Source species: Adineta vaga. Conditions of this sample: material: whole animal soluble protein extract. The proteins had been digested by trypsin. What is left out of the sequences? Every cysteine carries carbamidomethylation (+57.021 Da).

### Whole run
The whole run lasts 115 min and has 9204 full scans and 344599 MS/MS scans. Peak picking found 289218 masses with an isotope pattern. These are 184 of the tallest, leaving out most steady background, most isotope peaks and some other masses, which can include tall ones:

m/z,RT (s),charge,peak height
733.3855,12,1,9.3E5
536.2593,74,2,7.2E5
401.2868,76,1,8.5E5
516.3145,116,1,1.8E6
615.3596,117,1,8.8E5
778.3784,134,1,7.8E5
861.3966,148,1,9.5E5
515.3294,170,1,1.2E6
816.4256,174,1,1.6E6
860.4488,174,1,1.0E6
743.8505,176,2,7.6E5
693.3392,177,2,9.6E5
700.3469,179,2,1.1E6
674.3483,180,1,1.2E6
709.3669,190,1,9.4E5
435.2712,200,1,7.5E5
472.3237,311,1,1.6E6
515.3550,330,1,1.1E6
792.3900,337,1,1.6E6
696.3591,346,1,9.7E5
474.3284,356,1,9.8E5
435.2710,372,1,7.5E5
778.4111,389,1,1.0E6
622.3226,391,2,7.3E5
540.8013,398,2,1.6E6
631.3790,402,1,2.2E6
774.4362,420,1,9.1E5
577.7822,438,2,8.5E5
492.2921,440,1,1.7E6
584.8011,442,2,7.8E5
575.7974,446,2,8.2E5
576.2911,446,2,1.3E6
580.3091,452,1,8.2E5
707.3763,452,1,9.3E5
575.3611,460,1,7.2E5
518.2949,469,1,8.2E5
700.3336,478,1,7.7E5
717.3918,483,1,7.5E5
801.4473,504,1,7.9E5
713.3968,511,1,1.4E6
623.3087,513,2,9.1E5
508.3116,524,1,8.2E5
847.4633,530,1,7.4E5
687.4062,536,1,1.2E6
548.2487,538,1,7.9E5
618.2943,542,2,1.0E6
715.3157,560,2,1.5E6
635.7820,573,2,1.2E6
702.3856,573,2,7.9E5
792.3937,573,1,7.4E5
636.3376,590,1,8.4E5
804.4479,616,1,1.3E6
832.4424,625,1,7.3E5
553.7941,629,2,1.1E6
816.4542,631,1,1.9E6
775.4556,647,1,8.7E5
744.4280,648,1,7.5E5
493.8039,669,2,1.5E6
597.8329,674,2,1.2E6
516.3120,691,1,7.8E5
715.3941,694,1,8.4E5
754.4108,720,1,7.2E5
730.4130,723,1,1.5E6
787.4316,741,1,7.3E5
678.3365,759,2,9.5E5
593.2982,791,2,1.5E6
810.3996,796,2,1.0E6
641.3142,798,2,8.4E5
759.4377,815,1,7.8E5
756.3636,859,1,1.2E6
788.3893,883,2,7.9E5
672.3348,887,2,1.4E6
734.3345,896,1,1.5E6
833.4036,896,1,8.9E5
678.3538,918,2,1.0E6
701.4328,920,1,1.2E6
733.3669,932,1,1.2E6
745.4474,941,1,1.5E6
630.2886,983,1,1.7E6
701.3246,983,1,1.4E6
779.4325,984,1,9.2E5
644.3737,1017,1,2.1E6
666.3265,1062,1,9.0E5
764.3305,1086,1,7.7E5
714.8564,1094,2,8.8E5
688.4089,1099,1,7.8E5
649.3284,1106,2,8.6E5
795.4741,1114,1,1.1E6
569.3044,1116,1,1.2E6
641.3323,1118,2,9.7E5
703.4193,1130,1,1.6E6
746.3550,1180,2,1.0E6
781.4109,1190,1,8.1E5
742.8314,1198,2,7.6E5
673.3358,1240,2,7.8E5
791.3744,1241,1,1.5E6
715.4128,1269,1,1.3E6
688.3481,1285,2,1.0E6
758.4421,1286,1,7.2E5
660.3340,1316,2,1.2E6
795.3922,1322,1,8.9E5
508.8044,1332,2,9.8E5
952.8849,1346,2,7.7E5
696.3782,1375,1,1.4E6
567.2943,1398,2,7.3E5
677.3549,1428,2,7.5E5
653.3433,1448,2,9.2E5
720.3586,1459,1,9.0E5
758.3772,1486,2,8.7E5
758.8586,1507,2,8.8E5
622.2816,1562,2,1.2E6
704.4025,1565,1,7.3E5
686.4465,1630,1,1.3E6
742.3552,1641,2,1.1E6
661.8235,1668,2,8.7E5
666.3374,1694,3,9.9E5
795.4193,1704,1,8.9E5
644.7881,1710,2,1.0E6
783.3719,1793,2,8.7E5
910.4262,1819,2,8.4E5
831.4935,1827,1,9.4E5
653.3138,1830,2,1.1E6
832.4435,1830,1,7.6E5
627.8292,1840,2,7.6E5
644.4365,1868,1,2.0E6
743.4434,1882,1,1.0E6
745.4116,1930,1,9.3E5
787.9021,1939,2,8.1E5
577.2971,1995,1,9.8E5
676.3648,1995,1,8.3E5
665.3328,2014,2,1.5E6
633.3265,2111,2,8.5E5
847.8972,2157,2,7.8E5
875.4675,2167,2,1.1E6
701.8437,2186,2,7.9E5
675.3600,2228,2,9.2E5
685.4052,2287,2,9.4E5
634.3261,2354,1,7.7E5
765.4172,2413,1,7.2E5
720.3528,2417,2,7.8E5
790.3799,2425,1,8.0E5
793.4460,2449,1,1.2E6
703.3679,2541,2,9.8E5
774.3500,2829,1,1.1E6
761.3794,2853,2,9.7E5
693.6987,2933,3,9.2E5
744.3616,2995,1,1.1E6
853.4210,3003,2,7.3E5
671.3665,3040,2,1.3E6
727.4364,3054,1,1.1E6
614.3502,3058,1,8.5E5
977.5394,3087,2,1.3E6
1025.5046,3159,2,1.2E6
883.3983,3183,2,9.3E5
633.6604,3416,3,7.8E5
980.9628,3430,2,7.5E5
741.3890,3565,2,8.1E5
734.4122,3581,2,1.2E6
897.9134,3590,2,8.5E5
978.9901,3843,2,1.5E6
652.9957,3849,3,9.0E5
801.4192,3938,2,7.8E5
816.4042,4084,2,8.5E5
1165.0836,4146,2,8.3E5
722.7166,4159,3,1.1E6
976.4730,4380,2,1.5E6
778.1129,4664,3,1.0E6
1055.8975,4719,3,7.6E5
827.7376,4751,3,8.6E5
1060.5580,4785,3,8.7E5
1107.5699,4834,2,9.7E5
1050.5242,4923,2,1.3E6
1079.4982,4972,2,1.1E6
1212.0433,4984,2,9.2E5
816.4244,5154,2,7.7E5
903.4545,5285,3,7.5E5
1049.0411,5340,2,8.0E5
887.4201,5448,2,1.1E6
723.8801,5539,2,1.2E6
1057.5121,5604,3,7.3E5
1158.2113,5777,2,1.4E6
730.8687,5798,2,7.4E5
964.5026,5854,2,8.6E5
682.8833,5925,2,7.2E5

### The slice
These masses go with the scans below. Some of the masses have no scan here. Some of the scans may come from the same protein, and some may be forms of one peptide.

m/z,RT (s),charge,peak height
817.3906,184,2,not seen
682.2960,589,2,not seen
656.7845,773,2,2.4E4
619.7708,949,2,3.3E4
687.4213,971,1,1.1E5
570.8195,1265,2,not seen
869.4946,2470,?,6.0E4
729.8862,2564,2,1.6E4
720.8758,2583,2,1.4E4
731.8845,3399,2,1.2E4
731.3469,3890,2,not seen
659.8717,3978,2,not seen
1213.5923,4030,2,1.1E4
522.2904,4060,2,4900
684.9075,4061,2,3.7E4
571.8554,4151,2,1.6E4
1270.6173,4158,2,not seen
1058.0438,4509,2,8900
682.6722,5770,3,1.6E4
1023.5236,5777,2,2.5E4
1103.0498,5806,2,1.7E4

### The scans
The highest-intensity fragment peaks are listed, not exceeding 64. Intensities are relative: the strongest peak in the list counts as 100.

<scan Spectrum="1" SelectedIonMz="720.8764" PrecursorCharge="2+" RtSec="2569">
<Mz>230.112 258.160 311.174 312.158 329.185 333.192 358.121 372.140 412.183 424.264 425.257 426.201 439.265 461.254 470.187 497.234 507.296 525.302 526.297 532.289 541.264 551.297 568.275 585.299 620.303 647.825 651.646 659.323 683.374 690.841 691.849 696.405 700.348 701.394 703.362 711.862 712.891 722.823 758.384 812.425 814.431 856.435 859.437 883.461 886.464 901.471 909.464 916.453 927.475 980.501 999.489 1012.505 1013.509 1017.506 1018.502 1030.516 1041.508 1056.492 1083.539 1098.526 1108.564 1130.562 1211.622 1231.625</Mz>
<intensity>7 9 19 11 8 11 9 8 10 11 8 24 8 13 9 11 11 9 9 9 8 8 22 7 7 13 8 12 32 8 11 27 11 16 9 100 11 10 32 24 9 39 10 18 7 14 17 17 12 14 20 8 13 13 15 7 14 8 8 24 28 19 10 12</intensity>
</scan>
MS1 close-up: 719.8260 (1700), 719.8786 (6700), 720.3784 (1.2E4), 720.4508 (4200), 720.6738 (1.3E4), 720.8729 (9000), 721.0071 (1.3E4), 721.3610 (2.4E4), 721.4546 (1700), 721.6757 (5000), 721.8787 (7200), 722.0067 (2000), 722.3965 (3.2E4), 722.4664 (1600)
Match: QVTIT[Dehydrated]GTPEAQWK, probability 80% / something unlisted, probability 20%
Fragment assignments: 311.174: b3-H2O | 312.158: b3-NH3 | 329.185: b3 | 333.192: y2 | 426.201: int PEAQ | 461.254: y3 | 507.296: b5-H2O | 525.302: b5 | 532.289: y4 | 683.374: b7 | 758.384: y6 | 859.437: y7 | 909.464: b9 | 916.453: y8 | 980.501: b10 | 999.489: y9 | 1108.564: b11

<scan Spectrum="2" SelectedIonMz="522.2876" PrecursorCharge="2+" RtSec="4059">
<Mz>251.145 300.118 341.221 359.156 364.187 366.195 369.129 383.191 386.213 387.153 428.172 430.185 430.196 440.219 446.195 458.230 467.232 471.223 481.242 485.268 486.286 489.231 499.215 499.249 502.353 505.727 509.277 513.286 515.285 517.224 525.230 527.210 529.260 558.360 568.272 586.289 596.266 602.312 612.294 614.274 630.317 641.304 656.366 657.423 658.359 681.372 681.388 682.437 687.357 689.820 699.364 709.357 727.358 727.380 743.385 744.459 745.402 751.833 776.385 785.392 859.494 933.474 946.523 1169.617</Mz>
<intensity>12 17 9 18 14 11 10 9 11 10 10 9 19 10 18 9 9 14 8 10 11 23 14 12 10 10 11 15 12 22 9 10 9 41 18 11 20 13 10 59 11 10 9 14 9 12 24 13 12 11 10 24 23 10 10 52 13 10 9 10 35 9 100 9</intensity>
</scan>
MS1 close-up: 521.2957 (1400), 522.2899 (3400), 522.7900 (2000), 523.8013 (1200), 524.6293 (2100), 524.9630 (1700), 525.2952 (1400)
Match: PSDSVGAIIGK, probability 99%
Fragment assignments: 300.118: b3 | 359.156: a4 | 387.153: b4 | 513.286: precursor-H2O^2 | 525.230: b6-H2O | 558.360: y6 | 596.266: b7-H2O | 614.274: b7 | 657.423: y7 | 699.364: a8 | 709.357: b8-H2O | 727.358: b8 | 744.459: y8 | 859.494: y9 | 946.523: y10

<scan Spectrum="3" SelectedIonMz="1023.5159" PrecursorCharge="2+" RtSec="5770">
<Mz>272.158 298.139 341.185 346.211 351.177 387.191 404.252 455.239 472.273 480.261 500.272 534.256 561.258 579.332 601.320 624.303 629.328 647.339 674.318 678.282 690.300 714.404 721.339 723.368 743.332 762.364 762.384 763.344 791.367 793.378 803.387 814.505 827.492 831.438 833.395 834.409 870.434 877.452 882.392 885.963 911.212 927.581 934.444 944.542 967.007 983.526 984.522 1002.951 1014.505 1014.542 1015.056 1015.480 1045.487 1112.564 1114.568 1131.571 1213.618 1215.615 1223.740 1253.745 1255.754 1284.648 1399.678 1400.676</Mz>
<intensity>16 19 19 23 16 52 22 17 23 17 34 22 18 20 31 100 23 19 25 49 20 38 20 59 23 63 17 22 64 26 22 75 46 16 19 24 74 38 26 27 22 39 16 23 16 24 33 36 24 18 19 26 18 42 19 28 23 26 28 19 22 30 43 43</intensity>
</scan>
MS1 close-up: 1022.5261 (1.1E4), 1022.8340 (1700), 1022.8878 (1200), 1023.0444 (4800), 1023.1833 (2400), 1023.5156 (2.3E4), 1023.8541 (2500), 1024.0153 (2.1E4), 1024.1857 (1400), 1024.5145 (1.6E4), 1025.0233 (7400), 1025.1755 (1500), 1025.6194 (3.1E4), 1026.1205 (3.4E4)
Match: LDSALFDATELFVDYAQK, probability 99%
Fragment assignments: 298.139: b3-H2O | 346.211: y3 | 387.191: b4 | 500.272: b5 | 624.303: y5 | 629.328: b6-H2O | 647.339: b6 | 723.368: y6 | 762.364: b7 | 833.395: b8 | 870.434: y7 | 934.444: b9 | 983.526: y8 | 1014.505: precursor-H2O^2 | 1045.487: b10-H2O | 1112.564: y9 | 1213.618: y10 | 1284.648: y11 | 1399.678: y12 | 1400.676: y12 M+1

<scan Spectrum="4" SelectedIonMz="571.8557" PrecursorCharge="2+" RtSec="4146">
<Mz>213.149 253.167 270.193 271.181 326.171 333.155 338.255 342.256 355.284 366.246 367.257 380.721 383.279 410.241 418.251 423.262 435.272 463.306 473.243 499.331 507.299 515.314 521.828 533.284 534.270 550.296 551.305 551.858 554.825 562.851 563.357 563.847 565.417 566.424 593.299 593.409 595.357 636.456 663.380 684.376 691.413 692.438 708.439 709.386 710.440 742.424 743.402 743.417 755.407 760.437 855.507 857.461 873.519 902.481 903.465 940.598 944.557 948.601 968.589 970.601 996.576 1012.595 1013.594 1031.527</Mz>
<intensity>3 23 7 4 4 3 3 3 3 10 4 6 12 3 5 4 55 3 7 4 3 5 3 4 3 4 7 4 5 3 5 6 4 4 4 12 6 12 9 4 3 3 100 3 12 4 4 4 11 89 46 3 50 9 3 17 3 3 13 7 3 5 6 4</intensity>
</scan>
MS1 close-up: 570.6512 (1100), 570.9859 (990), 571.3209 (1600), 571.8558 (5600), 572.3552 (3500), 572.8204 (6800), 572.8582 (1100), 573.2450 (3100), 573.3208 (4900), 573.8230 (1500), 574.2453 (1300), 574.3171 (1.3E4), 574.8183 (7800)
Match: LRLPLDFIR, probability 50% / LRLPIDFIR, probability 50%
Fragment assignments (top candidate): 253.167: b2-NH3 | 270.193: b2 | 271.181: y2-NH3 | 326.171: int PLD | 355.284: a3 | 366.246: b3-NH3 | 380.721: y6^2 | 383.279: b3 | 418.251: y3-NH3 | 435.272: y3 | 463.306: b4-NH3 | 515.314: y8^2 | 550.296: y4 | 562.851: precursor-H2O^2 | 565.417: a5 | 593.409: b5 | 663.380: y5 | 691.413: b6-NH3 | 708.439: b6 | 742.424: y6-H2O | 743.402: y6-NH3 | 760.437: y6 | 855.507: b7 | 873.519: y7 | 940.598: a8 | 968.589: b8 | 1012.595: y8-NH3 | 1013.594: y8-NH3 M+1

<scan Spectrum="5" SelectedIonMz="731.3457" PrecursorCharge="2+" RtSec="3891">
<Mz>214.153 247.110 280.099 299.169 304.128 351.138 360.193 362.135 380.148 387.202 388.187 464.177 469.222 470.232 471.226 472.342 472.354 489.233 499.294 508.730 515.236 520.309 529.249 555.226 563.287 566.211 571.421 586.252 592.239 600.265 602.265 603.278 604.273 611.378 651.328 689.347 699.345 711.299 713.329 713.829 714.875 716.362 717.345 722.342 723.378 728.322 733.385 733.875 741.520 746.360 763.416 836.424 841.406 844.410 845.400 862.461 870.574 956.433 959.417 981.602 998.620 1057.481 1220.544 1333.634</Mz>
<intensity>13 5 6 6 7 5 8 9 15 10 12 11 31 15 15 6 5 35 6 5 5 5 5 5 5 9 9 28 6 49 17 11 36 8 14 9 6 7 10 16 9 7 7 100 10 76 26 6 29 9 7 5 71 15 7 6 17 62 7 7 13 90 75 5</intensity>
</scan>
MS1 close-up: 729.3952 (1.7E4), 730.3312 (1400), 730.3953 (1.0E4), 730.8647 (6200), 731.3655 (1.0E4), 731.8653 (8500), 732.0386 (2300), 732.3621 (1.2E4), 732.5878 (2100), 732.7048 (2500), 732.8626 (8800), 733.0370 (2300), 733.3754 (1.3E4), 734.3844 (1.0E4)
Match: QIYTDLQMYMR, probability 99%
Fragment assignments: 214.153: a2 | 362.135: int YTD-H2O | 380.148: int YTD | 387.202: b3-H2O | 388.187: b3-NH3 | 469.222: y3 | 489.233: b4-NH3 | 529.249: y8^2 | 600.265: y4 | 602.265: y9-NH3^2 | 603.278: b5-H2O | 711.299: y5-NH3 | 716.362: b6-H2O | 717.345: b6-NH3 | 722.342: precursor-H2O^2 | 728.322: y5 | 841.406: y6 | 845.400: b7-NH3 | 956.433: y7 | 1057.481: y8 | 1220.544: y9 | 1333.634: y10

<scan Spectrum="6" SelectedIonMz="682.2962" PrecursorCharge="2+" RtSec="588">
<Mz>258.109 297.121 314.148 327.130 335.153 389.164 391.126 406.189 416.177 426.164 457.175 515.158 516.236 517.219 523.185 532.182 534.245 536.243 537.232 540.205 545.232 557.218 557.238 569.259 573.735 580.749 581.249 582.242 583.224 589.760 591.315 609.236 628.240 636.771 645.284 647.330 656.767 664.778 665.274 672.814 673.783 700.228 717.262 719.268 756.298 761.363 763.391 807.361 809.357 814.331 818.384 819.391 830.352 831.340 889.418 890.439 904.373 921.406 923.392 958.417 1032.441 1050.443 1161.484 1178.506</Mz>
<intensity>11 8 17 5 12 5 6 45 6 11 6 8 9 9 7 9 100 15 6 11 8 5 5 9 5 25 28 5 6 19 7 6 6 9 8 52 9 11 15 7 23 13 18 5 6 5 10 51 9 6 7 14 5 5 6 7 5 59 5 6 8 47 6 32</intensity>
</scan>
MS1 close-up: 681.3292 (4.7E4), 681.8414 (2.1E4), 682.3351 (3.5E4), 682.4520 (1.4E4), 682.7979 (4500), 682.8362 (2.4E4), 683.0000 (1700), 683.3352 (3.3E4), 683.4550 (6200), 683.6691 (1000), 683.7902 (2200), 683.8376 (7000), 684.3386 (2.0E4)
Match: GQQENCIQACR, probability 99%
Fragment assignments: 258.109: int QE | 297.121: b3-NH3 | 314.148: b3 | 335.153: y2 | 389.164: y3-NH3 | 406.189: y3 | 426.164: b4-NH3 | 516.236: y4-H2O | 517.219: y4-NH3 | 532.182: int QENC | 534.245: y4 | 540.205: b5-NH3 | 557.238: b5 | 580.749: y9-H2O^2 | 581.249: y9-NH3^2 | 589.760: y9^2 | 645.284: y10-NH3^2 | 647.330: y5 | 673.783: precursor-NH3^2 | 700.228: b6-NH3 | 717.262: b6 | 807.361: y6 | 830.352: b7 | 904.373: y7-NH3 | 921.406: y7 | 958.417: b8 | 1032.441: y8-H2O | 1050.443: y8 | 1161.484: y9-NH3 | 1178.506: y9

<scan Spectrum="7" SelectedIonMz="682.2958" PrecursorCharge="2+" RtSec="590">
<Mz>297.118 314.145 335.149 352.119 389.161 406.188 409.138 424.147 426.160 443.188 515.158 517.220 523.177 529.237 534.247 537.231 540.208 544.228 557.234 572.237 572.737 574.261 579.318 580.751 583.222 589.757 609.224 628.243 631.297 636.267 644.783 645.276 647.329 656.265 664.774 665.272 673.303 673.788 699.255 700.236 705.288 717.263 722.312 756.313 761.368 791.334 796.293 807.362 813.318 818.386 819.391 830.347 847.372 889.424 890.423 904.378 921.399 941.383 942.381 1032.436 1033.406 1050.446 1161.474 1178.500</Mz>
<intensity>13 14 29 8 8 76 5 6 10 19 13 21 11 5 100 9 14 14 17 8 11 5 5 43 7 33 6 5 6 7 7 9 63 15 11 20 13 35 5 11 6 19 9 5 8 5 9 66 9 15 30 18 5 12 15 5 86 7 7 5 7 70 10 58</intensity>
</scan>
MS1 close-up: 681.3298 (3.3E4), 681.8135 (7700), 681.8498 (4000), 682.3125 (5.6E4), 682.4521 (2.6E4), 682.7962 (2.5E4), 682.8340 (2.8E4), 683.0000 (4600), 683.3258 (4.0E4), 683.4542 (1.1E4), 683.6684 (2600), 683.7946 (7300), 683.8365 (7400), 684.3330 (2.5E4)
The same precursor as scan 6 and at about the same time. The peaks in common include scan 6's y3, y4, y5, y6, y7, y8, y9 and y9^2.
Match: GQQENCIQACR, probability 99%
Fragment assignments: 297.118: b3-NH3 | 314.145: b3 | 335.149: y2 | 389.161: y3-NH3 | 406.188: y3 | 426.160: b4-NH3 | 443.188: b4 | 517.220: y4-NH3 | 529.237: a5 | 534.247: y4 | 540.208: b5-NH3 | 557.234: b5 | 580.751: y9-H2O^2 | 589.757: y9^2 | 644.783: y10-H2O^2 | 645.276: y10-NH3^2 | 647.329: y5 | 673.788: precursor-NH3^2 | 699.255: b6-H2O | 700.236: b6-NH3 | 717.263: b6 | 807.362: y6 | 813.318: b7-NH3 | 830.347: b7 | 904.378: y7-NH3 | 921.399: y7 | 941.383: b8-NH3 | 942.381: b8-NH3 M+1 | 1032.436: y8-H2O | 1050.446: y8 | 1161.474: y9-NH3 | 1178.500: y9

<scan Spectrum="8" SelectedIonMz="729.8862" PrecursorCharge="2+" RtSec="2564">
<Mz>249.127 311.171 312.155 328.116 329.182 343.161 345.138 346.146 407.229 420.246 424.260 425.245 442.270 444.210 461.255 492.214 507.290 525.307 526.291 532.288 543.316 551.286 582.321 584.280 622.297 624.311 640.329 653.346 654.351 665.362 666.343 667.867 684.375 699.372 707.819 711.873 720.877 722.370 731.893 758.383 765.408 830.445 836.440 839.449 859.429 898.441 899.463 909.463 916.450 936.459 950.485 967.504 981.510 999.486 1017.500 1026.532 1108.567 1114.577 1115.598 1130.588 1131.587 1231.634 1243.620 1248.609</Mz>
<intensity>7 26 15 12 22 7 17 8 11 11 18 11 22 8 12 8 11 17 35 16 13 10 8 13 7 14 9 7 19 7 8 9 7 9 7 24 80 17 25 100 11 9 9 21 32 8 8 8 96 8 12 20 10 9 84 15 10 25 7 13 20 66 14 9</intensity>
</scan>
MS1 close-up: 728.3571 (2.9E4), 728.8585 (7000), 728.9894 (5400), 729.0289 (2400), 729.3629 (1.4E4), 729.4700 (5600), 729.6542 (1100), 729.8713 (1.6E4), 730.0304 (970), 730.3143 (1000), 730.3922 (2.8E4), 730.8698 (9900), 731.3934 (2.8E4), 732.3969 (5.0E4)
Match: QVTITGTPEAQWK, probability 99%
Fragment assignments: 311.171: b3-H2O | 312.155: b3-NH3 | 329.182: b3 | 424.260: b4-H2O | 425.245: b4-NH3 | 442.270: b4 | 461.255: y3 | 525.307: b5-H2O | 526.291: b5-NH3 | 532.288: y4 | 543.316: b5 | 582.321: b6-H2O | 720.877: precursor-H2O^2 | 758.383: y6 | 859.429: y7 | 898.441: y8-H2O | 909.463: b9-H2O | 916.450: y8 | 999.486: y9-H2O | 1017.500: y9 | 1108.567: b11-H2O | 1130.588: y10 | 1231.634: y11

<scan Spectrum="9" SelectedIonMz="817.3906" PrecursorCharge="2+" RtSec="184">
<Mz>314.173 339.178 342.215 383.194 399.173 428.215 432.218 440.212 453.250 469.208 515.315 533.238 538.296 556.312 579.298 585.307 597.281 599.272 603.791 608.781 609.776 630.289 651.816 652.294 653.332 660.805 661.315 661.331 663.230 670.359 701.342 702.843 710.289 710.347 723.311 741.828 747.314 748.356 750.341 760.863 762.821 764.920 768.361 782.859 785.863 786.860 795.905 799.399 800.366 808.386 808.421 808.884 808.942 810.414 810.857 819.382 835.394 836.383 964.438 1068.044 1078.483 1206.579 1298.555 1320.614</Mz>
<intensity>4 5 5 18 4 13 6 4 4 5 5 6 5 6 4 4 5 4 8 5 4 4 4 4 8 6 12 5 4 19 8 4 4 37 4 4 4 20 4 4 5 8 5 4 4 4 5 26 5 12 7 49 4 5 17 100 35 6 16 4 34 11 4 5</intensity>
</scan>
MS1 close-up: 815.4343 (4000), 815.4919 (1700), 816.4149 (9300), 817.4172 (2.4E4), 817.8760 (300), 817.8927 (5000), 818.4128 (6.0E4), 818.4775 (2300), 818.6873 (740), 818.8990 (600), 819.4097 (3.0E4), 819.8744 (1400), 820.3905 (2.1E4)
Match: VDVNKNESTNTQER, probability 99%
Fragment assignments: 314.173: b3 | 342.215: int VNK | 428.215: b4 | 432.218: y3 | 538.296: b5-H2O | 556.312: b5 | 603.791: y10^2 | 630.289: y5-NH3 | 651.816: y11-H2O^2 | 652.294: y11-NH3^2 | 653.332: b6-NH3 | 660.805: y11^2 | 670.359: b6 | 701.342: y12-H2O^2 | 710.347: y12^2 | 748.356: y6 | 799.399: b7 | 808.386: precursor-H2O^2 | 808.884: precursor-NH3^2 | 835.394: y7 | 964.438: y8 | 1078.483: y9 | 1206.579: y10 | 1320.614: y11

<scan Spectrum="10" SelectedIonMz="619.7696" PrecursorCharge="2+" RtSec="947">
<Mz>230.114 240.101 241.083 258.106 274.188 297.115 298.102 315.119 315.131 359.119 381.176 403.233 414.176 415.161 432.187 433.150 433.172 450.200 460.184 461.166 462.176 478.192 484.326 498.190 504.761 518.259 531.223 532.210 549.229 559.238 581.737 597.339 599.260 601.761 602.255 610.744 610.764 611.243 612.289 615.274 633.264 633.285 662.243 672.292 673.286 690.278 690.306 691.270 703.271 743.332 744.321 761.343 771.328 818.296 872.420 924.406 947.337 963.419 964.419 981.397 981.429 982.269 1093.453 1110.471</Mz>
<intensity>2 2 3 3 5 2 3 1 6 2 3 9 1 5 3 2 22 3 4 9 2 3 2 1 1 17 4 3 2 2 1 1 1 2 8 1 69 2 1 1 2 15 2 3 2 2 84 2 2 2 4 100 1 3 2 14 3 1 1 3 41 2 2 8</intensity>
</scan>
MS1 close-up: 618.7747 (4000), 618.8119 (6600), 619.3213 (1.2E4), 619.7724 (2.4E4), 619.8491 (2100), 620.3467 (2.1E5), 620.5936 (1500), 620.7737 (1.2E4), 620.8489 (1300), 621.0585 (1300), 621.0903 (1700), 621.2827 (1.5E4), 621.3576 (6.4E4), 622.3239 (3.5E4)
Match: QEGYAGDDEVR, probability 99%
Fragment assignments: 230.114: a2 | 240.101: b2-H2O | 241.083: b2-NH3 | 258.106: b2 | 274.188: y2 | 298.102: b3-NH3 | 315.131: b3 | 359.119: int AGDD | 381.176: y7^2 | 403.233: y3 | 450.200: a4 | 460.184: b4-H2O | 461.166: b4-NH3 | 478.192: b4 | 518.259: y4 | 531.223: b5-H2O | 549.229: b5 | 610.764: precursor-H2O^2 | 615.274: y5-H2O | 633.285: y5 | 672.292: y6-H2O | 673.286: y6-NH3 | 690.306: y6 | 703.271: b7-H2O | 743.332: y7-H2O | 744.321: y7-NH3 | 761.343: y7 | 818.296: b8-H2O | 924.406: y8 | 947.337: b9-H2O | 963.419: y9-H2O | 964.419: y9-H2O M+1 | 981.429: y9 | 1093.453: y10-NH3 | 1110.471: y10

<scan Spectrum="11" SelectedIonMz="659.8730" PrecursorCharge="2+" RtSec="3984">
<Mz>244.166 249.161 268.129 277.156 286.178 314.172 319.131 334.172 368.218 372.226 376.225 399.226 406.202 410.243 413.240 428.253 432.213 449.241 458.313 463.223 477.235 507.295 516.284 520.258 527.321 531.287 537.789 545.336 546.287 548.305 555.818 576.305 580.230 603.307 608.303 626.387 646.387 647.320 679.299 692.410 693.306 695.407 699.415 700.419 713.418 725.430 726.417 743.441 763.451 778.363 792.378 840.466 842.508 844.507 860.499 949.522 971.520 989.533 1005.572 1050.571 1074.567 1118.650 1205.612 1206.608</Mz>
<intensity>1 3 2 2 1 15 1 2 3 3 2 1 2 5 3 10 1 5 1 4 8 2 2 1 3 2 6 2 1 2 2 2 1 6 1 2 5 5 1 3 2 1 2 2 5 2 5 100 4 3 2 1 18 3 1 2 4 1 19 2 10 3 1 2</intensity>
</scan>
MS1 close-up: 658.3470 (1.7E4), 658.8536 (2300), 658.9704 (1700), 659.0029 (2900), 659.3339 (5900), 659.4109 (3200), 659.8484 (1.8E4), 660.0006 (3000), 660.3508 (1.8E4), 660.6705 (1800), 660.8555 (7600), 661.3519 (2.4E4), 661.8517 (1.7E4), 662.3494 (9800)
Match: AEIYVPTSLIGR, probability 99%
Fragment assignments: 249.161: int IY-CO | 277.156: int IY | 286.178: a3 | 314.172: b3 | 372.226: y7^2 | 376.225: int IYV | 399.226: int PTSL | 413.240: y8-NH3^2 | 449.241: a4 | 458.313: y4 | 477.235: b4 | 527.321: y5-H2O | 545.336: y5 | 548.305: a5 | 576.305: b5 | 646.387: y6 | 725.430: y7-H2O | 726.417: y7-NH3 | 743.441: y7 | 842.508: y8 | 1005.572: y9 | 1118.650: y10

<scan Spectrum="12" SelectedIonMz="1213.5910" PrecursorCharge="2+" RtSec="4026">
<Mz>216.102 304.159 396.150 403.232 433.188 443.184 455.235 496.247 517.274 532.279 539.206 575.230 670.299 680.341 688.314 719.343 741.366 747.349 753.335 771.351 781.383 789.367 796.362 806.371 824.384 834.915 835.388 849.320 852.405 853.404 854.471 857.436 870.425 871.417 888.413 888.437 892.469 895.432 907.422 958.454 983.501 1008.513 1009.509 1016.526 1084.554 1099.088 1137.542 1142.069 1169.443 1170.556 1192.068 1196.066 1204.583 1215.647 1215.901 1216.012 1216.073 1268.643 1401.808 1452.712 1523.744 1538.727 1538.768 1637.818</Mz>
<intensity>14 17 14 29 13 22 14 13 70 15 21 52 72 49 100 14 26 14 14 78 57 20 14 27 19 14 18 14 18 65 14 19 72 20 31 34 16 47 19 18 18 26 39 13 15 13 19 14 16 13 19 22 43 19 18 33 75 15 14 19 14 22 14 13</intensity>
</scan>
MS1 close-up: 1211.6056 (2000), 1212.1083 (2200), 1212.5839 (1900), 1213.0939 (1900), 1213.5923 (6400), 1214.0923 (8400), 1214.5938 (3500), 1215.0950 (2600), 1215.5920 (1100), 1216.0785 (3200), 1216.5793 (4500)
Match: ETETNITVSSINELNTYNVER, probability 99%
Fragment assignments: 304.159: y2 | 403.232: y3 | 443.184: b4-H2O | 517.274: y4 | 575.230: b5 | 670.299: b6-H2O | 680.341: y5 | 688.314: b6 | 771.351: b7-H2O | 781.383: y6 | 789.367: b7 | 870.425: b8-H2O | 871.417: b8-NH3 | 888.437: b8 | 895.432: y7 | 958.454: b9-NH3 | 983.501: y17^2 | 1008.513: y8 | 1137.542: y9 | 1204.583: precursor-H2O^2 | 1538.727: y13 | 1637.818: y14

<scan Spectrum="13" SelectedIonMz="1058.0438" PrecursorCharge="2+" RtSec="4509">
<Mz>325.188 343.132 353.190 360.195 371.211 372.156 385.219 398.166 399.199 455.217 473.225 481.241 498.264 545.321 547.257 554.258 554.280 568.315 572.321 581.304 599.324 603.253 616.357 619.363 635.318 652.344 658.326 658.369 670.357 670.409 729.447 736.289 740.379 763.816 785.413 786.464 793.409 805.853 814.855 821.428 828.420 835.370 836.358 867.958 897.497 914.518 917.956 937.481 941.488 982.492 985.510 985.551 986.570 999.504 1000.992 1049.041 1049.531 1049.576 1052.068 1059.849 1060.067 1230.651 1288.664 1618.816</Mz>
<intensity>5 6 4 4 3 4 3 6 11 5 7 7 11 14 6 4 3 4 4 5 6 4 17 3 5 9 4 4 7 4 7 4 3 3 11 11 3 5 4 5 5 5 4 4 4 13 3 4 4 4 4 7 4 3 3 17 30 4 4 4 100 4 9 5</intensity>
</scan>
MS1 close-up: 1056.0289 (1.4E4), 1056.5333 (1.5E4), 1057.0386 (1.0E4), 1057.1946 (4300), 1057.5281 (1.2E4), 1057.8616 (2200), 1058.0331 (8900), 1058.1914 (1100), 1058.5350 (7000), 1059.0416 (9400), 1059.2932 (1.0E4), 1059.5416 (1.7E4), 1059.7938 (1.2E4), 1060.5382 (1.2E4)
Match: QNGVVTASAGNMAQGLAWIAR, probability 98%
Fragment assignments: 371.211: int LAW | 399.199: b4 | 481.241: b5-NH3 | 498.264: b5 | 545.321: y4 | 581.304: b6-H2O | 599.324: b6 | 616.357: y5 | 652.344: b7-H2O | 670.357: b7 | 729.447: y6 | 786.464: y7 | 828.420: b9 | 897.497: y8-NH3 | 914.518: y8 | 985.510: y20-NH3^2 | 985.551: y9 | 999.504: b11 | 1049.041: precursor-H2O^2 | 1049.531: precursor-NH3^2 | 1230.651: y11

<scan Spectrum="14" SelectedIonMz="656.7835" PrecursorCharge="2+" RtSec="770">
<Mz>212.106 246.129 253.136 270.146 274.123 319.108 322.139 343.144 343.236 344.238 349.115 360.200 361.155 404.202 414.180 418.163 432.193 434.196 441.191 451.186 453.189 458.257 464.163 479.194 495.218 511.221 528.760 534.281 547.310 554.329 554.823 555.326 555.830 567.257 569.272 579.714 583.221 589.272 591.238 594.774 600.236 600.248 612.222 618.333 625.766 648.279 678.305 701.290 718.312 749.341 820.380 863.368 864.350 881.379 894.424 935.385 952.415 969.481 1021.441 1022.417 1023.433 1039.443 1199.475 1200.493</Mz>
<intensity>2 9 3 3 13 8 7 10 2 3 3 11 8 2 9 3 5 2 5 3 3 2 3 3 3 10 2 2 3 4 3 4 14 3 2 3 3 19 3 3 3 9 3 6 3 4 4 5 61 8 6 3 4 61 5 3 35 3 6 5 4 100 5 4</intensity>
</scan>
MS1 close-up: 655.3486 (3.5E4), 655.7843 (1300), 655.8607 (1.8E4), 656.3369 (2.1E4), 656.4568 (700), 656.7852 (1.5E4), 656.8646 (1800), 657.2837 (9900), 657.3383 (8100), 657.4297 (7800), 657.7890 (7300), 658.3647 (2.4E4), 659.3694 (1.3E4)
Match: LCSAYENDNAR, probability 99%
Fragment assignments: 246.129: a2 | 274.123: b2 | 319.108: int CSA | 322.139: int SAY | 343.144: b3-H2O | 360.200: y3 | 361.155: b3 | 414.180: b4-H2O | 432.193: b4 | 441.191: y7^2 | 451.186: int SAYE | 511.221: y9-H2O^2 | 589.272: y5 | 591.238: y10-H2O^2 | 600.236: y10^2 | 648.279: precursor-NH3^2 | 701.290: y6-NH3 | 718.312: y6 | 863.368: y7-H2O | 864.350: y7-NH3 | 881.379: y7 | 935.385: y8-NH3 | 952.415: y8 | 1021.441: y9-H2O | 1022.417: y9-NH3 | 1039.443: y9 | 1199.475: y10

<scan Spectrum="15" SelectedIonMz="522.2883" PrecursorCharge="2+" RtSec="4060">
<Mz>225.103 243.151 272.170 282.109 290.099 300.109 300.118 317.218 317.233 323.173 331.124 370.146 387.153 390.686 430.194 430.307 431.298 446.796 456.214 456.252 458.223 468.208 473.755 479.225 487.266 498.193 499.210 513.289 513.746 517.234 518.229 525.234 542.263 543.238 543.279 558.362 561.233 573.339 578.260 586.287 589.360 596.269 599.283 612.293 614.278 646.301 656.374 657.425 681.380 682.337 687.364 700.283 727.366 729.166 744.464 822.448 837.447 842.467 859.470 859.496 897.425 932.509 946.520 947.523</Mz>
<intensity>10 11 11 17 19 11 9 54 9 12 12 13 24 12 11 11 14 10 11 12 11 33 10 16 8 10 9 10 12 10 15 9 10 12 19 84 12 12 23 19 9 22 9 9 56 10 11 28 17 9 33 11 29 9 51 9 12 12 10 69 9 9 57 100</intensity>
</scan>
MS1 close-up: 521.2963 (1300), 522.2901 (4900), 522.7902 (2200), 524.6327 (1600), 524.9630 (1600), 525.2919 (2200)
The same precursor as scan 2 and at about the same time. Recurring here: that scan's b4, b7, b8, y6, y7, y8, y9 and y10.
Match: PSDSVGAIIGK, probability 99%
Fragment assignments: 282.109: b3-H2O | 290.099: int SDS | 300.118: b3 | 317.218: y3 | 387.153: b4 | 430.307: y4 | 468.208: b5-H2O | 473.755: y10^2 | 513.289: precursor-H2O^2 | 525.234: b6-H2O | 543.238: b6 | 558.362: y6 | 586.287: a7 | 596.269: b7-H2O | 614.278: b7 | 657.425: y7 | 727.366: b8 | 744.464: y8 | 822.448: b9-H2O | 842.467: y9-NH3 | 859.496: y9 | 946.520: y10

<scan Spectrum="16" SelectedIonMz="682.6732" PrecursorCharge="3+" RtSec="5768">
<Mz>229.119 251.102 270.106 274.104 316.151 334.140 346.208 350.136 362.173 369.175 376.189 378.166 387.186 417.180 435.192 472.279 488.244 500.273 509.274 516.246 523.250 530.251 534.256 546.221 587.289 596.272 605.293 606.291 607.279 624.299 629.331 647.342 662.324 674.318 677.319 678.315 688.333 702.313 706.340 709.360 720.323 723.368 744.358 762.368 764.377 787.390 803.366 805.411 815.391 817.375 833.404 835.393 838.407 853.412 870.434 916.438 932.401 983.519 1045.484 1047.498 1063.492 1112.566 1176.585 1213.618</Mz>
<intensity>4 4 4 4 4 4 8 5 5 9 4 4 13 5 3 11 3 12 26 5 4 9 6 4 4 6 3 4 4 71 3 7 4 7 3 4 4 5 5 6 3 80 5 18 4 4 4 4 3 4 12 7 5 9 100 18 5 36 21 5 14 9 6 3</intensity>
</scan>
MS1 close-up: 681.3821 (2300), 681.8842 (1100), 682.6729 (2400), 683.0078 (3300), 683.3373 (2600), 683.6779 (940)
Same neutral mass as scan 3, in a different charge state and at about the same time. The peaks in common include that scan's b8, y3, y5, y6, y7, y8, y9 and y10.
Match: LDSALFDATELFVDYAQK, probability 99%
Fragment assignments: 229.119: b2 | 274.104: int DSA | 316.151: b3 | 334.140: int FDA | 346.208: y3 | 350.136: int DYA | 362.173: int FVD | 369.175: b4-H2O | 376.189: int LFD | 378.166: int VDY | 387.186: b4 | 472.279: a5 | 500.273: b5 | 509.274: y4 | 606.291: y5-H2O | 607.279: y5-NH3 | 624.299: y5 | 629.331: b6-H2O | 647.342: b6 | 706.340: y6-NH3 | 723.368: y6 | 744.358: b7-H2O | 762.368: b7 | 805.411: a8 | 815.391: b8-H2O | 833.404: b8 | 853.412: y7-NH3 | 870.434: y7 | 916.438: b9-H2O | 983.519: y8 | 1045.484: b10-H2O | 1063.492: b10 | 1112.566: y9 | 1176.585: b11 | 1213.618: y10

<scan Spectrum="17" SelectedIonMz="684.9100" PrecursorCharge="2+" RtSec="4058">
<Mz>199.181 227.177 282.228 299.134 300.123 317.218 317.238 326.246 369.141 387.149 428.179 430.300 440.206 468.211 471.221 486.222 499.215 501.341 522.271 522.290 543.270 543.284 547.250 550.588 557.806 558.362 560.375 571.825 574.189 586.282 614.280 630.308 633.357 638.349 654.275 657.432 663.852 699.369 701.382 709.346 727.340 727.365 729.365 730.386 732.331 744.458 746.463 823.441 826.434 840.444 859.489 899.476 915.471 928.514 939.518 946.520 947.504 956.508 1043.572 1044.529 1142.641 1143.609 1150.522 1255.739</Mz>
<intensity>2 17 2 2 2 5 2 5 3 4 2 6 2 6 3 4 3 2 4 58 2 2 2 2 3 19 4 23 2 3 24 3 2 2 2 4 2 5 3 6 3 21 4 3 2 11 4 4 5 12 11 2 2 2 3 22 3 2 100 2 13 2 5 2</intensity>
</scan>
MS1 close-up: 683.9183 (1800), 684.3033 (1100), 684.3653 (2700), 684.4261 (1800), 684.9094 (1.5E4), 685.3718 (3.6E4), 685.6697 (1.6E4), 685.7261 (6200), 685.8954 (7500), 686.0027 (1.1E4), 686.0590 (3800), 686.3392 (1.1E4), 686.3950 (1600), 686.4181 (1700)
Relative to scan 15, this peptide measures about 325.24 Da heavier. The two peak together, so the shorter may have broken off the longer in the ion source. Shared peaks include that scan's y3, y4, y6, y7, y8, y9 and y10. Shifted by that mass: that scan's b7 to 939.518 (b10 here).
Match: ILVPSDSVGAIIGK, probability 99%
Fragment assignments: 199.181: a2 | 227.177: b2 | 317.218: y3 | 326.246: b3 | 387.149: int PSDS | 430.300: y4 | 486.222: int PSDSV | 501.341: y5 | 522.290: y11^2 | 558.362: y6 | 571.825: y12^2 | 657.432: y7 | 744.458: y8 | 859.489: y9 | 928.514: y10-H2O | 939.518: b10 | 946.520: y10 | 1043.572: y11 | 1142.641: y12 | 1255.739: y13

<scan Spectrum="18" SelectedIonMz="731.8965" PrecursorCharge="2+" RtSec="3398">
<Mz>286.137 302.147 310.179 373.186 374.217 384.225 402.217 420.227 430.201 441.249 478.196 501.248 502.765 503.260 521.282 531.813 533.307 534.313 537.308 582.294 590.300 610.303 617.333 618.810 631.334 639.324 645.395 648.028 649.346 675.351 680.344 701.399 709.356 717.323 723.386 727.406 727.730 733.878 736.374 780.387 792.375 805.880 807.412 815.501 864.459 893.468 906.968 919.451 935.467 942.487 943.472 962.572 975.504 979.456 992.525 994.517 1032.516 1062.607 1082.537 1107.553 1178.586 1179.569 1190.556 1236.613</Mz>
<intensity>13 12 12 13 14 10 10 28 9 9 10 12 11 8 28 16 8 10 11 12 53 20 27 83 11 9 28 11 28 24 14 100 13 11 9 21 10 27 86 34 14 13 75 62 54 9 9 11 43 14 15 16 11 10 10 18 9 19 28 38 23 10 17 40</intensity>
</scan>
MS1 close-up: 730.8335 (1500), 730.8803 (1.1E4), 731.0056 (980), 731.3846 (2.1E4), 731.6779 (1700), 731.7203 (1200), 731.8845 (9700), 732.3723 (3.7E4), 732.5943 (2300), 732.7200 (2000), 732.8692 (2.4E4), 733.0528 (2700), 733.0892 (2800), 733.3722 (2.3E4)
Match: IIGPFQASQFAQR, probability 99%
Fragment assignments: 373.186: int PFQ | 374.217: y3 | 521.282: y4 | 590.300: y10^2 | 610.303: y11-NH3^2 | 618.810: y11^2 | 649.346: y5 | 675.351: y12^2 | 723.386: precursor-NH3^2 | 727.406: b7 | 736.374: y6 | 807.412: y7 | 935.467: y8 | 1082.537: y9 | 1236.613: y11

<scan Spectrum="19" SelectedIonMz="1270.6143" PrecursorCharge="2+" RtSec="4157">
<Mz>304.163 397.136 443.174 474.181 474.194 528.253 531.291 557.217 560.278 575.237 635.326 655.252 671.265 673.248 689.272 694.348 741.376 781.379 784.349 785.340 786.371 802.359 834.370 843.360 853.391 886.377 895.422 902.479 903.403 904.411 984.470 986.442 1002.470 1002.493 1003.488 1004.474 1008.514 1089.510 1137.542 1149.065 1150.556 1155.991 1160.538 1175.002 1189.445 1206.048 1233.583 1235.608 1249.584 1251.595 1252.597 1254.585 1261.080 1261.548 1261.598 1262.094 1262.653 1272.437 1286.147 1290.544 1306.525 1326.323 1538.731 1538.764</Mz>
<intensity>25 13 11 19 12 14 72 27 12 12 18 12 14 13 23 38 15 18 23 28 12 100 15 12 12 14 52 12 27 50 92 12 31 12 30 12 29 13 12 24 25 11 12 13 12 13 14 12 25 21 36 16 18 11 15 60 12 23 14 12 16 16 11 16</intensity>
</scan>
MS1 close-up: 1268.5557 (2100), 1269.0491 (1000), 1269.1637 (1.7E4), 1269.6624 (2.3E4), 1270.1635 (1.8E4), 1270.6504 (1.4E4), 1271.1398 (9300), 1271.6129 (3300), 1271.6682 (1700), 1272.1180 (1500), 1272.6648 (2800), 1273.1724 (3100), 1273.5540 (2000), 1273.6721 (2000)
Match: KETDTNITVSSINELNSYNIER, probability 90%
Fragment assignments: 304.163: y2 | 531.291: y4 | 694.348: y5 | 781.379: y6 | 895.422: y7 | 1002.493: b9 | 1008.514: y8 | 1137.542: y9 | 1233.583: y10-H2O | 1251.595: y10 | 1261.598: precursor-H2O^2 | 1262.094: precursor-NH3^2 | 1538.731: y13

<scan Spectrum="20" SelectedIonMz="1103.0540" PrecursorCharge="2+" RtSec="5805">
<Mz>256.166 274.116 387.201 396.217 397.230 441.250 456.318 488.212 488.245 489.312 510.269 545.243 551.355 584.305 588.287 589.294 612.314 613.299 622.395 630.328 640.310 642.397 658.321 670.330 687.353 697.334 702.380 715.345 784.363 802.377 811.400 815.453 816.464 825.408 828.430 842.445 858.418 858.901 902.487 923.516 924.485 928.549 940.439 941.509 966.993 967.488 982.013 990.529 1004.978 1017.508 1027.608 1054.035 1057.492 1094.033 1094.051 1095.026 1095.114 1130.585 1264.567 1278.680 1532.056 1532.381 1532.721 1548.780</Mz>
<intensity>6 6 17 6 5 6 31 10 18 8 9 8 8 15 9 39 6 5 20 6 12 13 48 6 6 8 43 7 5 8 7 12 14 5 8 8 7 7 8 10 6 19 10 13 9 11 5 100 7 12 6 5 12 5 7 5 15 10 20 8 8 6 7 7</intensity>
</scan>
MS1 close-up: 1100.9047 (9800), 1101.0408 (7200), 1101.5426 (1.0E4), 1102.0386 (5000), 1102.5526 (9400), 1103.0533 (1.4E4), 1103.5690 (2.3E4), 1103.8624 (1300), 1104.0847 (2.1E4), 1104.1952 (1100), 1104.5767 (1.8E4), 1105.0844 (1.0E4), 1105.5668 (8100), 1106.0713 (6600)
Match: SWVDGIGSSSVLDEMWPLVK, probability 99%
Fragment assignments: 274.116: b2 | 456.318: y4 | 488.212: b4 | 545.243: b5 | 630.328: a6 | 640.310: b6-H2O | 642.397: y5 | 658.321: b6 | 697.334: b7-H2O | 715.345: b7 | 784.363: b8-H2O | 802.377: b8 | 902.487: y7 | 1017.508: y8 | 1057.492: b11-H2O | 1094.051: precursor-H2O^2 | 1130.585: y9

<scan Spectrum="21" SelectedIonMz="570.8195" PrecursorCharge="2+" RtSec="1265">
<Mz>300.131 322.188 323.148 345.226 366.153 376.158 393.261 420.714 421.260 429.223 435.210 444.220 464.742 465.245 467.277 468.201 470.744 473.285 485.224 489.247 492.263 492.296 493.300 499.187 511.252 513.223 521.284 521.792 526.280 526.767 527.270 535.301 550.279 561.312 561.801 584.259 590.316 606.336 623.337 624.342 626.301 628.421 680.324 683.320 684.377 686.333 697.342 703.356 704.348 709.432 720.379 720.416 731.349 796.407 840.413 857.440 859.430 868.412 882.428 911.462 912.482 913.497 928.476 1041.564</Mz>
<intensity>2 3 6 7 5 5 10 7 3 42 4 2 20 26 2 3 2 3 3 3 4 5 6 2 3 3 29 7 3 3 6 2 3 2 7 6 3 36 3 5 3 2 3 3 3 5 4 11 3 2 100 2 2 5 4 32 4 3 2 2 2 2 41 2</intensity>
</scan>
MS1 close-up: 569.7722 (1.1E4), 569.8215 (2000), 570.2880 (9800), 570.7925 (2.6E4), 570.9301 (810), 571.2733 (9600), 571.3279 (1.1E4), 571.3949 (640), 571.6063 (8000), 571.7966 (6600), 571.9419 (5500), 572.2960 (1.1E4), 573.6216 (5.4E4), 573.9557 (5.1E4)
Match: VLAHNNFIGR, probability 99%
Fragment assignments: 322.188: int LAH | 323.148: int AHN | 345.226: y3 | 366.153: int HNN | 393.261: a4 | 420.714: y7-NH3^2 | 421.260: b4 | 429.223: y7^2 | 464.742: y8^2 | 489.247: int NNFI | 492.296: y4 | 513.223: int HNNF | 521.284: y9^2 | 535.301: b5 | 606.336: y5 | 703.356: y6-NH3 | 720.379: y6 | 796.407: b7 | 840.413: y7-NH3 | 857.440: y7 | 911.462: y8-NH3 | 928.476: y8 | 1041.564: y9

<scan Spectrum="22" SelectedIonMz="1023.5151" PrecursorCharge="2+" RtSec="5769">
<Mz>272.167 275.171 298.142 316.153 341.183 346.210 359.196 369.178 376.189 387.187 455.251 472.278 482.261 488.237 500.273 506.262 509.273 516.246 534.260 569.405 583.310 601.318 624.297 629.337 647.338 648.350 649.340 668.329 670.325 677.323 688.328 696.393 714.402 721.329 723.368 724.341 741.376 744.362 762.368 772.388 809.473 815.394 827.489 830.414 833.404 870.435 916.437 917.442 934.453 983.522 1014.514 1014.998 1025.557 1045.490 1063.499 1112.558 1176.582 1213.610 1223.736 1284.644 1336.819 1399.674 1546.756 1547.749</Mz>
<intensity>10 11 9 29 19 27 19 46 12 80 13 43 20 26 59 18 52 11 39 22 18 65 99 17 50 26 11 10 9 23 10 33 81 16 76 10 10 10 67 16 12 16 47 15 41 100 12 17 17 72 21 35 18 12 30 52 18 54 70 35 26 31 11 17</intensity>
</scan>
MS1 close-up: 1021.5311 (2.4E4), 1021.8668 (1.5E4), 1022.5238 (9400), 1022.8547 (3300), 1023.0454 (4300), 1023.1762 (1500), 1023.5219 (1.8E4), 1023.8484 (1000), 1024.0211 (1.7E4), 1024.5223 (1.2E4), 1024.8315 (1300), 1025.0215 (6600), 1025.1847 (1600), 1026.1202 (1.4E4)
Same precursor as scan 3 and at about the same time. The peaks in common include scan 3's y5, y6, y7, y8, y9, y10, y11 and y12.
Match: LDSALFDATELFVDYAQK, probability 99%
Fragment assignments: 275.171: y2 | 298.142: b3-H2O | 316.153: b3 | 346.210: y3 | 369.178: b4-H2O | 376.189: int LFD | 387.187: b4 | 472.278: a5 | 482.261: b5-H2O | 500.273: b5 | 509.273: y4 | 624.297: y5 | 629.337: b6-H2O | 647.338: b6 | 723.368: y6 | 744.362: b7-H2O | 762.368: b7 | 815.394: b8-H2O | 830.414: y14^2 | 833.404: b8 | 870.435: y7 | 916.437: b9-H2O | 934.453: b9 | 983.522: y8 | 1014.514: precursor-H2O^2 | 1014.998: precursor-NH3^2 | 1045.490: b10-H2O | 1063.499: b10 | 1112.558: y9 | 1176.582: b11 | 1213.610: y10 | 1284.644: y11 | 1399.674: y12 | 1546.756: y13 | 1547.749: y13 M+1

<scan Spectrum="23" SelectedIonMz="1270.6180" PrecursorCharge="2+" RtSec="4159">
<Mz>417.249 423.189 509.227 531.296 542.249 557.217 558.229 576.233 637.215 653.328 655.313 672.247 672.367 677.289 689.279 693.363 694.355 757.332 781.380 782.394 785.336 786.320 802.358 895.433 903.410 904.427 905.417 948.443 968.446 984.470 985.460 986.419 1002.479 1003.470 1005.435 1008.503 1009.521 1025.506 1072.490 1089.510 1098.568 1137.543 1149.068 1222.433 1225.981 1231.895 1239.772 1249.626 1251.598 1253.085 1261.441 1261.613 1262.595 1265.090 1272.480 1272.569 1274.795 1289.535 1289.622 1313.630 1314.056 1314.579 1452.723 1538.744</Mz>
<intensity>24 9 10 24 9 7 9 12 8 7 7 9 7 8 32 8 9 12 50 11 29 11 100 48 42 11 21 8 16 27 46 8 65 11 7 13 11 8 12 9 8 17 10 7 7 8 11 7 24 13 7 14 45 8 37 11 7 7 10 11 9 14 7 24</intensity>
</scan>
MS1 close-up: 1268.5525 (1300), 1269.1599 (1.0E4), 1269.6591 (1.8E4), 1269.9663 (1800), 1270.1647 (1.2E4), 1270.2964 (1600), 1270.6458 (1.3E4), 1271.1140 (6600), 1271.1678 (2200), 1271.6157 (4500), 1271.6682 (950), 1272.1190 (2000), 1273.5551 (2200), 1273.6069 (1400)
The same precursor as scan 19 and at about the same time. Recurring here: that scan's y4, y5, y6, y7, y8, y9, y10 and y13.
Match: KETDTNITVSSINELNSYNIER, probability 90%
Fragment assignments: 417.249: y3 | 531.296: y4 | 693.363: b13-H2O^2 | 694.355: y5 | 781.380: y6 | 895.433: y7 | 1008.503: y8 | 1025.506: y18-NH3^2 | 1137.543: y9 | 1251.598: y10 | 1261.613: precursor-H2O^2 | 1538.744: y13

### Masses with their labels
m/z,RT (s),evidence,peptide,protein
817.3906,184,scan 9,VDVNKNESTNTQER,a variant or close relative of K Homology domain-containing protein (A0A818PQC1)
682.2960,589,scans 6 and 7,GQQENCIQACR,K Homology domain-containing protein (A0A818PQC1)
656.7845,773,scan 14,LCSAYENDNAR,a variant or close relative of K Homology domain-containing protein (A0A818PQC1)
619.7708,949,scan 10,QEGYAGDDEVR,K Homology domain-containing protein (A0A818PQC1)
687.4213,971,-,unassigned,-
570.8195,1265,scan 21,VLAHNNFIGR,K Homology domain-containing protein (A0A818PQC1)
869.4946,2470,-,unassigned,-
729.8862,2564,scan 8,QVTITGTPEAQWK,K Homology domain-containing protein (A0A818PQC1)
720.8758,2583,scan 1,QVTIT[Dehydrated]GTPEAQWK (uncertain),"K Homology domain-containing protein (A0A818PQC1), if the peptide is right"
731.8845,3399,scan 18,IIGPFQASQFAQR,a variant or close relative of K Homology domain-containing protein (A0A818PQC1)
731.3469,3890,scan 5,QIYTDLQMYMR,Nucleoporin Nup133/Nup155-like C-terminal domain-containing protein (A0A813N1D0)
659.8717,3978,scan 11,AEIYVPTSLIGR,a variant or close relative of K Homology domain-containing protein (A0A818PQC1)
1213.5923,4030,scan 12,ETETNITVSSINELNTYNVER,a variant or close relative of K Homology domain-containing protein (A0A818PQC1)
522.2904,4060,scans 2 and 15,PSDSVGAIIGK,K Homology domain-containing protein (A0A818PQC1)
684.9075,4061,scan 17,ILVPSDSVGAIIGK,K Homology domain-containing protein (A0A818PQC1)
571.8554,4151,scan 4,LRLPLDFIR (I or L uncertain),Nucleoporin Nup133/Nup155-like C-terminal domain-containing protein (A0A813N1D0)
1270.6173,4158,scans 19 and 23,KETDTNITVSSINELNSYNIER,K Homology domain-containing protein (A0A818PQC1)
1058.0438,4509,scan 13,QNGVVTASAGNMAQGLAWIAR,L-serine deaminase (A0A813V0U8)
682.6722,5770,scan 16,LDSALFDATELFVDYAQK,Nucleoporin Nup133/Nup155-like C-terminal domain-containing protein (A0A813N1D0)
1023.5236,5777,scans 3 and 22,LDSALFDATELFVDYAQK,Nucleoporin Nup133/Nup155-like C-terminal domain-containing protein (A0A813N1D0)
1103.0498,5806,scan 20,SWVDGIGSSSVLDEMWPLVK,L-serine deaminase (A0A813V0U8)

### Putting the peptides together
- Scans 2, 6, 7, 8, 9, 10, 11, 12, 14, 15, 17, 18, 19, 21 and 23: 12 peptides of K Homology domain-containing protein (OKA104_LOCUS7919, A0A818PQC1, Adineta steineri) or of its close relatives. Scan 1 may belong here too.
- Scans 3, 4, 5, 16 and 22: 3 peptides of Nucleoporin Nup133/Nup155-like C-terminal domain-containing protein (EDS130_LOCUS1150, A0A813N1D0, Adineta ricciae). These scans cover residues 1333-1343, 1373-1390 and 1462-1470 of its 1503 residues.
- Scans 13 and 20: 2 peptides of L-serine deaminase (XAT740_LOCUS4587, A0A813V0U8, Adineta ricciae). These scans cover residues 71-91 and 228-247 of its 335 residues.